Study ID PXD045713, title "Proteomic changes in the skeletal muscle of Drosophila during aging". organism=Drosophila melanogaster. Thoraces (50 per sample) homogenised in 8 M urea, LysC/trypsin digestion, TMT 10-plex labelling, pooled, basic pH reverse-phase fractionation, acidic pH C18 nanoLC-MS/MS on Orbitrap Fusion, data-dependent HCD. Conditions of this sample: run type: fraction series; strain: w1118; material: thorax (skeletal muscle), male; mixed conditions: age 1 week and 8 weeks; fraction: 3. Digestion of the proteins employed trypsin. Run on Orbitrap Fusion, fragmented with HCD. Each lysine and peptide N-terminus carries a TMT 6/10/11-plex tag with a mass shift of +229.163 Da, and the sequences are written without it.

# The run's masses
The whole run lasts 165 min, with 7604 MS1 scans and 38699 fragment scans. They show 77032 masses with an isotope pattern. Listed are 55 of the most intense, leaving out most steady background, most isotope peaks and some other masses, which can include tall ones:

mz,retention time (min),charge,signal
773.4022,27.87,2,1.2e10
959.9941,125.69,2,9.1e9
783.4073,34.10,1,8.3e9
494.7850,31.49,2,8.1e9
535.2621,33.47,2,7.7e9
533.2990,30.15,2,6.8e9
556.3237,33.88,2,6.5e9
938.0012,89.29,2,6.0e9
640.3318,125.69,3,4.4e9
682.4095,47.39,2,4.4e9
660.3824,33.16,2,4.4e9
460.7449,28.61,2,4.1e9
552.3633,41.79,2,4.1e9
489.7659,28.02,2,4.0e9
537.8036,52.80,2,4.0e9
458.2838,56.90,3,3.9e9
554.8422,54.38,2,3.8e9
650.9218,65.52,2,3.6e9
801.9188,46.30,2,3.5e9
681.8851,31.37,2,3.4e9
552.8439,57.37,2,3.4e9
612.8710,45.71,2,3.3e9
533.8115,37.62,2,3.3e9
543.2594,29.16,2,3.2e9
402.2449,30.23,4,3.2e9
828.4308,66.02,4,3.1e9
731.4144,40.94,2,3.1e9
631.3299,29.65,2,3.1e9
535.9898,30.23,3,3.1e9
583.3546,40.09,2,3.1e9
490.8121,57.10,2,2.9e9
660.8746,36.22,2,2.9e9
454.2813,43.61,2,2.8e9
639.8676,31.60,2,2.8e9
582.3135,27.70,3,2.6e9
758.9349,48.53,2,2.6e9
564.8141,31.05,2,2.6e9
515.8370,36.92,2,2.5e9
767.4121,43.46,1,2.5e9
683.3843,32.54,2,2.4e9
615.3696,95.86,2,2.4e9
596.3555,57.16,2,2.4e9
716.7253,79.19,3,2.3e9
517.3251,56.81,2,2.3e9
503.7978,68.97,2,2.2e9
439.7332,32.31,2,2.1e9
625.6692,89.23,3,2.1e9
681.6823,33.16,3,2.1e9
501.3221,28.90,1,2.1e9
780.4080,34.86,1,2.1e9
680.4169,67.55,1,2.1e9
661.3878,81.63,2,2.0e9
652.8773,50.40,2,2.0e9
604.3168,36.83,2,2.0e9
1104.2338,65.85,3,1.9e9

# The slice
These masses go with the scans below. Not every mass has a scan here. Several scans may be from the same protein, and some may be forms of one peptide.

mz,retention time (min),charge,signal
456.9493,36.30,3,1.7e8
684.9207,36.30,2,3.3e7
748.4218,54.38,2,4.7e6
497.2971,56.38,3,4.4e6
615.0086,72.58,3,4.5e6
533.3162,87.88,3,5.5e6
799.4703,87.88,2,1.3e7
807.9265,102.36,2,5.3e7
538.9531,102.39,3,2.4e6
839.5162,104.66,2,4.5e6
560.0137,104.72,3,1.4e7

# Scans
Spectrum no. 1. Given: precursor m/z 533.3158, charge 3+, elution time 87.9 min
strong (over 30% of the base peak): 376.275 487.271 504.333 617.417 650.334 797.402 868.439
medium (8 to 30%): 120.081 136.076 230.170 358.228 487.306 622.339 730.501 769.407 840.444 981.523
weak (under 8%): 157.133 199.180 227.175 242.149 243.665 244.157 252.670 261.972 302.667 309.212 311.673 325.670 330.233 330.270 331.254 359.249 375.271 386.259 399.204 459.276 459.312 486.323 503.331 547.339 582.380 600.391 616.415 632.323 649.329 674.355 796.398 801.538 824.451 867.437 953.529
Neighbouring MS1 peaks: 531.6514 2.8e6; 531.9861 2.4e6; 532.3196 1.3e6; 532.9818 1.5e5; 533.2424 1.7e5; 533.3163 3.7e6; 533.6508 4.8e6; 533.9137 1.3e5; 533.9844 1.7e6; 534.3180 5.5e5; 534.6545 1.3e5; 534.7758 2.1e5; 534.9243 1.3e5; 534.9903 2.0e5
Peak annotations: 376.275 -> y(1) | 504.333 -> y(2) | 252.670 -> y(2)^2 | 617.417 -> y(3) | 309.212 -> y(3)^2 | 730.501 -> y(4) | 801.538 -> y(5) | 358.228 -> b(1) | 487.271 -> b(2) | 650.334 -> b(3) | 797.402 -> b(4) | 868.439 -> b(5) | 981.523 -> b(6) | 359.249 -> y(1)-17 | 486.323 -> y(2)-18 | 487.306 -> y(2)-17 | 244.157 -> y(2)-17^2 | 600.391 -> y(3)-17 | 632.323 -> b(3)-18 | 330.233 -> a(1) | 459.276 -> a(2) | 622.339 -> a(3) | 769.407 -> a(4) | 840.444 -> a(5) | 953.529 -> a(6) | 199.180 -> int II-28 | 227.175 -> int II | 242.149 -> int IQ | 120.081 -> Imm-F | 136.076 -> Imm-Y | 230.170 -> whole tag
Top hit: QEYFAIIQK - 0.99
Protein: GH18178p (CG16826, Q8MR56)

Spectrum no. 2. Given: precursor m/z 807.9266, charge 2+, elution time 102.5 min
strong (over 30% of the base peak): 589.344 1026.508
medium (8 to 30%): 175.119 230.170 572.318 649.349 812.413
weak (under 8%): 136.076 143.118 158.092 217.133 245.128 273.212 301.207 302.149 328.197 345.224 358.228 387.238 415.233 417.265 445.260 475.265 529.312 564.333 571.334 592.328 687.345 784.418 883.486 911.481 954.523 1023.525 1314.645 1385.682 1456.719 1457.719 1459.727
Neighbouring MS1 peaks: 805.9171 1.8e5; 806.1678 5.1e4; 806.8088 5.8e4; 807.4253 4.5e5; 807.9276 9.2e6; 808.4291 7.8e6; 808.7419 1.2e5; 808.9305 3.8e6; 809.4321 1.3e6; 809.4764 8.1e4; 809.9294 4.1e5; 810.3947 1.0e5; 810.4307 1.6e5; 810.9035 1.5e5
Peak annotations: 175.119 -> y(1) | 345.224 -> y(3) | 589.344 -> y(5) | 1023.525 -> y(9) | 1314.645 -> y(12) | 301.207 -> b(1) | 358.228 -> b(2) | 445.260 -> b(3) | 592.328 -> b(4) | 649.349 -> b(5) | 812.413 -> b(6) | 911.481 -> b(7) | 1026.508 -> b(8) | 158.092 -> y(1)-17 | 328.197 -> y(3)-17 | 475.265 -> y(4)-17 | 572.318 -> y(5)-17 | 687.345 -> y(6)-17 | 273.212 -> a(1) | 417.265 -> a(3) | 564.333 -> a(4) | 784.418 -> a(6) | 883.486 -> a(7) | 217.133 -> int PF-28 | 245.128 -> int PF | 302.149 -> int PFG | 415.233 -> int PFGI | 136.076 -> Imm-Y | 230.170 -> whole tag
Top hit: AGSFGYVDPFGIR - 0.99
Protein: GH27759p (Dmel\CG1136, Q9VZJ2)

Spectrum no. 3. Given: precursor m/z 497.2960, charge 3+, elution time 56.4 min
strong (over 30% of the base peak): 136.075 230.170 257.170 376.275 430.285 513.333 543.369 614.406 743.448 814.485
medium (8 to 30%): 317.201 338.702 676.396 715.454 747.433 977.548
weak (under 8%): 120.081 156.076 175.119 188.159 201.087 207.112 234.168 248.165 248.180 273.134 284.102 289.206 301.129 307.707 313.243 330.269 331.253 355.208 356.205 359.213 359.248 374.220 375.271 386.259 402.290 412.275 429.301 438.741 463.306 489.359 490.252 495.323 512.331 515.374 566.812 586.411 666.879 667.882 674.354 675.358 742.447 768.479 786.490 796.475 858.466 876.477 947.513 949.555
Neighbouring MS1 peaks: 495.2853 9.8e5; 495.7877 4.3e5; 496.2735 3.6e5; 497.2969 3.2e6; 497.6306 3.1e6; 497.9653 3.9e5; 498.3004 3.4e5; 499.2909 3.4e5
Peak annotations: 376.275 -> y(1) | 513.333 -> y(2) | 257.170 -> y(2)^2 | 676.396 -> y(3) | 338.702 -> y(3)^2 | 747.433 -> y(4) | 374.220 -> y(4)^2 | 876.477 -> y(5) | 438.741 -> y(5)^2 | 947.513 -> y(6) | 317.201 -> b(1) | 430.285 -> b(2) | 543.369 -> b(3) | 614.406 -> b(4) | 743.448 -> b(5) | 814.485 -> b(6) | 977.548 -> b(7) | 359.248 -> y(1)-17 | 495.323 -> y(2)-18 | 858.466 -> y(5)-18 | 412.275 -> b(2)-18 | 796.475 -> b(6)-18 | 289.206 -> a(1) | 402.290 -> a(2) | 515.374 -> a(3) | 586.411 -> a(4) | 715.454 -> a(5) | 786.490 -> a(6) | 949.555 -> a(7) | 201.087 -> int AE | 273.134 -> int YH-28 | 301.129 -> int YH | 136.075 -> Imm-Y | 230.170 -> whole tag
Top hit: SLLAEAYHK - 0.99
Protein: Not1, isoform H (Not1, A0A0B4LEZ3)

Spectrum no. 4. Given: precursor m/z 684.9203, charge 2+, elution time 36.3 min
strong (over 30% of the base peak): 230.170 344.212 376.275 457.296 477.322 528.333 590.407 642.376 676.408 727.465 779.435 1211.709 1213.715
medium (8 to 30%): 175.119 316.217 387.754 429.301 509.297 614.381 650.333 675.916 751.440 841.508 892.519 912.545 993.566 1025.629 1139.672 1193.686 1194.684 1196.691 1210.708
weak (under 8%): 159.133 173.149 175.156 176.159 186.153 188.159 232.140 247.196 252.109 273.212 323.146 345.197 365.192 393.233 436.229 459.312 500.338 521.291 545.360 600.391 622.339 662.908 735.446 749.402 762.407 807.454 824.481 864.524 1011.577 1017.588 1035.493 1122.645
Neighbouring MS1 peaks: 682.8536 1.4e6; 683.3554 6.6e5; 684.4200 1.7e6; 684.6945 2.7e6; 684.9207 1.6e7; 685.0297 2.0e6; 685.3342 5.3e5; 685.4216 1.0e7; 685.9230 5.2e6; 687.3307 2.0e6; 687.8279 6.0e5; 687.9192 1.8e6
Peak annotations: 376.275 -> y(1) | 477.322 -> y(2) | 590.407 -> y(3) | 727.465 -> y(4) | 841.508 -> y(5) | 912.545 -> y(6) | 1025.629 -> y(7) | 344.212 -> b(1) | 457.296 -> b(2) | 528.333 -> b(3) | 642.376 -> b(4) | 779.435 -> b(5) | 892.519 -> b(6) | 993.566 -> b(7) | 459.312 -> y(2)-18 | 824.481 -> y(5)-17 | 762.407 -> b(5)-17 | 316.217 -> a(1) | 429.301 -> a(2) | 500.338 -> a(3) | 614.381 -> a(4) | 751.440 -> a(5) | 864.524 -> a(6) | 675.916 -> precursor-18^2 | 676.408 -> precursor-17^2 | 252.109 -> int NH | 323.146 -> int ANH | 365.192 -> int NHL | 436.229 -> int LANH | 230.170 -> whole tag
Top hit: NLANHLTK - 0.99
Protein: CG8768 protein (CG8768, E1UIK7)

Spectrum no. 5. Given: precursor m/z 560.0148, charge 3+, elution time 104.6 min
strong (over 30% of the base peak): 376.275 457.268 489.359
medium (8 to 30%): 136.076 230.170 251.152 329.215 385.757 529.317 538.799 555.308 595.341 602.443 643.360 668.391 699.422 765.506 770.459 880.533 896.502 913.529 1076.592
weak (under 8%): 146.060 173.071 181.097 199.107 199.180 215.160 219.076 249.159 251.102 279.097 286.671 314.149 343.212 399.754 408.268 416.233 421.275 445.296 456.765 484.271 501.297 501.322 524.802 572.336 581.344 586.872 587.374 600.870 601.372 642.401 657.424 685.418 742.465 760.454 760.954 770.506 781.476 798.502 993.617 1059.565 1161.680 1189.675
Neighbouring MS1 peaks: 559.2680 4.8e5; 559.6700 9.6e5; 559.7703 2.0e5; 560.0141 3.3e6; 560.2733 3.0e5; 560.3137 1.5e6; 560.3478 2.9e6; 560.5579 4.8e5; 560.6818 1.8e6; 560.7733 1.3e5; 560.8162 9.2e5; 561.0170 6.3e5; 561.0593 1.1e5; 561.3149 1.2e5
Peak annotations: 376.275 -> y(1) | 489.359 -> y(2) | 602.443 -> y(3) | 765.506 -> y(4) | 880.533 -> y(5) | 993.617 -> y(6) | 501.297 -> b(2) | 251.152 -> b(2)^2 | 572.336 -> b(3) | 286.671 -> b(3)^2 | 685.418 -> b(4) | 343.212 -> b(4)^2 | 798.502 -> b(5) | 399.754 -> b(5)^2 | 913.529 -> b(6) | 457.268 -> b(6)^2 | 1076.592 -> b(7) | 538.799 -> b(7)^2 | 1189.675 -> b(8) | 595.341 -> b(8)^2 | 484.271 -> b(2)-17 | 555.308 -> b(3)-17 | 668.391 -> b(4)-17 | 781.476 -> b(5)-17 | 896.502 -> b(6)-17 | 1059.565 -> b(7)-17 | 657.424 -> a(4) | 770.506 -> a(5) | 1161.680 -> a(8) | 251.102 -> int DY-28 | 279.097 -> int DY | 136.076 -> Imm-Y | 230.170 -> whole tag
Top hit: RDALLDYLIK - 0.99
Protein: Innexin inx1 (ogre, P27716)

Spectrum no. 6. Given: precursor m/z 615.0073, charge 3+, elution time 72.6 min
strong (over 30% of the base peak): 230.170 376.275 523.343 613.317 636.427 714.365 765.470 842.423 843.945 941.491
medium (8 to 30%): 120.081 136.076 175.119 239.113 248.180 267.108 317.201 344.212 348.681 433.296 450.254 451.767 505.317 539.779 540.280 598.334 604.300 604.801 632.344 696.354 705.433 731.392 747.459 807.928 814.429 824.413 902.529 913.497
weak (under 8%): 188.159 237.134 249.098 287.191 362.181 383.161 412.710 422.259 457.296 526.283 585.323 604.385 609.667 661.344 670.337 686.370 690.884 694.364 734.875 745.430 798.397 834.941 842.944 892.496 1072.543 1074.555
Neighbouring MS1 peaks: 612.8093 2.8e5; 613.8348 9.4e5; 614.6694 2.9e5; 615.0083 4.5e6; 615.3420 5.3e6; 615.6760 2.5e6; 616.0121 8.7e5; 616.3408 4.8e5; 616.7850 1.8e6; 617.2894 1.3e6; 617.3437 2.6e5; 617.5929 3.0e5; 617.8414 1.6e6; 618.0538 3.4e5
Peak annotations: 376.275 -> y(1) | 523.343 -> y(2) | 636.427 -> y(3) | 765.470 -> y(4) | 902.529 -> y(5) | 451.767 -> y(5)^2 | 287.191 -> b(1) | 450.254 -> b(2) | 613.317 -> b(3) | 714.365 -> b(4) | 842.423 -> b(5) | 941.491 -> b(6) | 539.779 -> b(7)^2 | 604.300 -> b(8)^2 | 747.459 -> y(4)-18 | 696.354 -> b(4)-18 | 824.413 -> b(5)-18 | 422.259 -> a(2) | 585.323 -> a(3) | 686.370 -> a(4) | 814.429 -> a(5) | 913.497 -> a(6) | 237.134 -> int VH | 239.113 -> int HE-28 | 249.098 -> int HE-18 | 267.108 -> int HE | 120.081 -> Imm-F | 136.076 -> Imm-Y | 230.170 -> whole tag | 540.280 -> b(7)^2+i
Top hit: GYYTQVHELFK - 0.99
Protein: Not1, isoform H (Not1, A0A0B4LEZ3)
Likely interfering peptide: SVTDIFYR/2 at m/z 615.34, with 175.119 -> y(1) | 598.334 -> y(4) | 632.344 -> b(4) | 745.430 -> b(5) | 892.496 -> b(6)

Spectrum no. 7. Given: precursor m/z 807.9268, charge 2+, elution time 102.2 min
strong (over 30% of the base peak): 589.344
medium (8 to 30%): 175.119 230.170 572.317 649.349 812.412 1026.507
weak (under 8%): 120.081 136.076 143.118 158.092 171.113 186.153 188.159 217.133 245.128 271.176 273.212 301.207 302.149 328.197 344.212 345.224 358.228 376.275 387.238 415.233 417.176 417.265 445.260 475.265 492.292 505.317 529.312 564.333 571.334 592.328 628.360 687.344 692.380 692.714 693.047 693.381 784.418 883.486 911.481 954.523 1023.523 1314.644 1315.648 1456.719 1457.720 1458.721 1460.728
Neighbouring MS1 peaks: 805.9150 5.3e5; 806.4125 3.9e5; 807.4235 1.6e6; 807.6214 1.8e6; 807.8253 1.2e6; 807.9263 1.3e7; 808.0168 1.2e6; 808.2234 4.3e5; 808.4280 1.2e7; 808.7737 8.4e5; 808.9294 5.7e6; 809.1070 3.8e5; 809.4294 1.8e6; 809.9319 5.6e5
The same precursor as scan 2 and at about the same time. Shared peaks include scan 2's b(6), b(7), b(8), y(1), y(3), y(5), y(9) and y(12).
Peak annotations: 175.119 -> y(1) | 345.224 -> y(3) | 492.292 -> y(4) | 589.344 -> y(5) | 1023.523 -> y(9) | 1314.644 -> y(12) | 301.207 -> b(1) | 358.228 -> b(2) | 445.260 -> b(3) | 592.328 -> b(4) | 649.349 -> b(5) | 812.412 -> b(6) | 911.481 -> b(7) | 1026.507 -> b(8) | 158.092 -> y(1)-17 | 271.176 -> y(2)-17 | 328.197 -> y(3)-17 | 475.265 -> y(4)-17 | 572.317 -> y(5)-17 | 687.344 -> y(6)-17 | 273.212 -> a(1) | 417.265 -> a(3) | 564.333 -> a(4) | 784.418 -> a(6) | 883.486 -> a(7) | 143.118 -> int GI-28 | 171.113 -> int GI | 217.133 -> int PF-28 | 245.128 -> int PF | 302.149 -> int PFG | 415.233 -> int PFGI | 417.176 -> int DPFG | 120.081 -> Imm-F | 136.076 -> Imm-Y | 230.170 -> whole tag | 1315.648 -> y(12)+i
Top hit: AGSFGYVDPFGIR - 0.99
Protein: GH27759p (Dmel\CG1136, Q9VZJ2)

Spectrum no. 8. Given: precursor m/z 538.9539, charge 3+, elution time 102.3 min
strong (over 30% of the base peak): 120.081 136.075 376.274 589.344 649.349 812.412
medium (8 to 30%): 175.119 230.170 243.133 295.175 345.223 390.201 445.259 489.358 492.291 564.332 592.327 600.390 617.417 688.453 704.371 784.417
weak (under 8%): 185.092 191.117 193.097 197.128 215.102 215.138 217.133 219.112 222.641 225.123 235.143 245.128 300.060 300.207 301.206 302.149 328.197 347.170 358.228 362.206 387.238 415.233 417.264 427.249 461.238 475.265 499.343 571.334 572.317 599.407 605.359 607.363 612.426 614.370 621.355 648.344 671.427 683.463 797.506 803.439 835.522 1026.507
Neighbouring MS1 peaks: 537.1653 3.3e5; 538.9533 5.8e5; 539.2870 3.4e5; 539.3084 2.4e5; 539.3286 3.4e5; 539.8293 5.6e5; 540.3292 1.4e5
The same neutral mass as scan 7, in a different charge state and at about the same time. Recurring here: scan 7's b(4), b(5), b(6), b(8), y(1), y(3), y(4) and y(5).
Peak annotations: 175.119 -> y(1) | 345.223 -> y(3) | 492.291 -> y(4) | 589.344 -> y(5) | 295.175 -> y(5)^2 | 704.371 -> y(6) | 803.439 -> y(7) | 301.206 -> b(1) | 358.228 -> b(2) | 445.259 -> b(3) | 592.327 -> b(4) | 649.349 -> b(5) | 812.412 -> b(6) | 1026.507 -> b(8) | 328.197 -> y(3)-17 | 475.265 -> y(4)-17 | 572.317 -> y(5)-17 | 427.249 -> b(3)-18 | 417.264 -> a(3) | 564.332 -> a(4) | 621.355 -> a(5) | 784.417 -> a(6) | 215.102 -> int VD | 217.133 -> int PF-28 | 245.128 -> int PF | 302.149 -> int PFG | 415.233 -> int PFGI | 120.081 -> Imm-F | 136.075 -> Imm-Y | 230.170 -> whole tag
Top hit: AGSFGYVDPFGIR - 0.99
Protein: GH27759p (Dmel\CG1136, Q9VZJ2)

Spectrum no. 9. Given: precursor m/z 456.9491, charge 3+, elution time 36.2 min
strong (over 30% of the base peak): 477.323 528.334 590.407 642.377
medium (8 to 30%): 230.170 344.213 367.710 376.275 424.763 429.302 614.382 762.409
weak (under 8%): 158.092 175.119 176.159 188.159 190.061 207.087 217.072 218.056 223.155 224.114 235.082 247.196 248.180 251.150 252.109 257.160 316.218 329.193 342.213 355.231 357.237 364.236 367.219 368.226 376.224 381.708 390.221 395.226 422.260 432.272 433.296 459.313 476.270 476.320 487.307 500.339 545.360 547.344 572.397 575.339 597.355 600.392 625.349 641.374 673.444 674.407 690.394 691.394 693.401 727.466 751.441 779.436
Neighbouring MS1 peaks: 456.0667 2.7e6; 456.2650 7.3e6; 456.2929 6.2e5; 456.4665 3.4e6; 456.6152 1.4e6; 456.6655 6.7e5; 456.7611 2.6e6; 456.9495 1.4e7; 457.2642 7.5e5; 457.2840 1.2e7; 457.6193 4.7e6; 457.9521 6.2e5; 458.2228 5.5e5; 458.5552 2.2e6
Same neutral mass as scan 4, in a different charge state and at about the same time. Shared peaks include scan 4's b(1), b(3), b(4), b(5), y(1), y(2), y(3) and y(4).
Peak annotations: 376.275 -> y(1) | 477.323 -> y(2) | 590.407 -> y(3) | 727.466 -> y(4) | 364.236 -> y(4)^2 | 344.213 -> b(1) | 528.334 -> b(3) | 642.377 -> b(4) | 779.436 -> b(5) | 390.221 -> b(5)^2 | 459.313 -> y(2)-18 | 572.397 -> y(3)-18 | 355.231 -> y(4)-18^2 | 625.349 -> b(4)-17 | 762.409 -> b(5)-17 | 381.708 -> b(5)-17^2 | 316.218 -> a(1) | 429.302 -> a(2) | 500.339 -> a(3) | 614.382 -> a(4) | 751.441 -> a(5) | 223.155 -> int HL-28 | 224.114 -> int NH-28 | 251.150 -> int HL | 252.109 -> int NH | 230.170 -> whole tag
Top hit: NLANHLTK - 0.99
Protein: CG8768 protein (CG8768, E1UIK7)

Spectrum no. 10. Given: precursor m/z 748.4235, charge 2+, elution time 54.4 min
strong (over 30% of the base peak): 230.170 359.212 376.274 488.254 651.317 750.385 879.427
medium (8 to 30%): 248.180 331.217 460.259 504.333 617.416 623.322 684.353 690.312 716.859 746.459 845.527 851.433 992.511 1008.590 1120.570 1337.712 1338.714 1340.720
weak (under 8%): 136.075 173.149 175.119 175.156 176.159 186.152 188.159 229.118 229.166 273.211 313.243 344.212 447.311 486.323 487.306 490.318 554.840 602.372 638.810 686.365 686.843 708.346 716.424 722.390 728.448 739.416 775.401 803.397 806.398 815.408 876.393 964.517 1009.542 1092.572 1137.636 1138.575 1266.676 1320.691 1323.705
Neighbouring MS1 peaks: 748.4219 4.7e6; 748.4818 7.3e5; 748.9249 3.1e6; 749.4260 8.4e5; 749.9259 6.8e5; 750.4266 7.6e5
Peak annotations: 376.274 -> y(1) | 504.333 -> y(2) | 617.416 -> y(3) | 746.459 -> y(4) | 845.527 -> y(5) | 1008.590 -> y(6) | 1137.636 -> y(7) | 359.212 -> b(1) | 488.254 -> b(2) | 651.317 -> b(3) | 750.385 -> b(4) | 879.427 -> b(5) | 992.511 -> b(6) | 1120.570 -> b(7) | 486.323 -> y(2)-18 | 487.306 -> y(2)-17 | 728.448 -> y(4)-18 | 331.217 -> a(1) | 460.259 -> a(2) | 623.322 -> a(3) | 722.390 -> a(4) | 851.433 -> a(5) | 964.517 -> a(6) | 1092.572 -> a(7) | 739.416 -> precursor-18^2 | 229.118 -> int VE | 136.075 -> Imm-Y | 230.170 -> whole tag
Top hit: EEYVELQK - 0.99
Protein: GEO05642p1 (wrm1, Q9VS49)

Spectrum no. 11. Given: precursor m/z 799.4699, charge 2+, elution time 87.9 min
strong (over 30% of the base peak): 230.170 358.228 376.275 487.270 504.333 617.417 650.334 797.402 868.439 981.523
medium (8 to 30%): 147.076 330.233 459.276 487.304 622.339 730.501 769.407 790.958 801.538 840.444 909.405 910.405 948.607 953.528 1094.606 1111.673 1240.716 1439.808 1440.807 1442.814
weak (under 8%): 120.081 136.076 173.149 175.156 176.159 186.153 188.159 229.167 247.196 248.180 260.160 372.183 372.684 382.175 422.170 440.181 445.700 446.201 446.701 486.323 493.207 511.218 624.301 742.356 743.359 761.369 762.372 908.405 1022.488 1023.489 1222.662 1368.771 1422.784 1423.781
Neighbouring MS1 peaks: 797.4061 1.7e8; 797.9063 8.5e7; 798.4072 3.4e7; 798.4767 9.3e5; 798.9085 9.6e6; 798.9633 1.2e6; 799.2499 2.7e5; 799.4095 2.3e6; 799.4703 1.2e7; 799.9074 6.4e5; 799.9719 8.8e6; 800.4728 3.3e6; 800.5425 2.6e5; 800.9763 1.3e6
Same neutral mass as scan 1, at another charge and at about the same time. The peaks in common include that scan's b(4), b(5), b(6), y(1), y(2), y(3), y(4) and y(5).
Peak annotations: 376.275 -> y(1) | 504.333 -> y(2) | 617.417 -> y(3) | 730.501 -> y(4) | 801.538 -> y(5) | 948.607 -> y(6) | 1111.673 -> y(7) | 1240.716 -> y(8) | 358.228 -> b(1) | 487.270 -> b(2) | 650.334 -> b(3) | 797.402 -> b(4) | 868.439 -> b(5) | 981.523 -> b(6) | 1094.606 -> b(7) | 1222.662 -> b(8) | 486.323 -> y(2)-18 | 487.304 -> y(2)-17 | 330.233 -> a(1) | 459.276 -> a(2) | 622.339 -> a(3) | 769.407 -> a(4) | 840.444 -> a(5) | 953.528 -> a(6) | 790.958 -> precursor-17^2 | 382.175 -> int YFA | 422.170 -> int EYF-18 | 440.181 -> int EYF | 511.218 -> int EYFA | 120.081 -> Imm-F | 136.076 -> Imm-Y | 230.170 -> whole tag
Top hit: QEYFAIIQK - 0.99
Protein: GH18178p (CG16826, Q8MR56)

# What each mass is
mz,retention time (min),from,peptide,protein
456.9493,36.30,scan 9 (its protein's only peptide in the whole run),NLANHLTK,CG8768 protein (E1UIK7) (rests on one peptide)
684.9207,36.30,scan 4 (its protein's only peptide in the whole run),NLANHLTK,CG8768 protein (E1UIK7) (rests on one peptide)
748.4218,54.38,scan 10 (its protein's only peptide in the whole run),EEYVELQK,wrm1 (rests on one peptide)
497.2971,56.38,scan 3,SLLAEAYHK,Not1
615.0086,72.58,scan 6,GYYTQVHELFK,Not1
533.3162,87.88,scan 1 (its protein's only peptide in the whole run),QEYFAIIQK,GH18178p (Q8MR56) (rests on one peptide)
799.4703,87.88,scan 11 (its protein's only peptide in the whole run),QEYFAIIQK,GH18178p (Q8MR56) (rests on one peptide)
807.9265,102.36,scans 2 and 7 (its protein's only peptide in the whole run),AGSFGYVDPFGIR,GH27759p (Q9VZJ2) (rests on one peptide)
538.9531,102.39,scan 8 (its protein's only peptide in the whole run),AGSFGYVDPFGIR,GH27759p (Q9VZJ2) (rests on one peptide)
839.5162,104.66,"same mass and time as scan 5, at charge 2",RDALLDYLIK,ogre
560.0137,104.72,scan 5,RDALLDYLIK,ogre

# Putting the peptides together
- Scans 3 and 6: 2 peptides of Not1, isoform H (Not1, A0A0B4LEZ3). These scans cover residues 546-556 and 1284-1292 of its 2511 residues.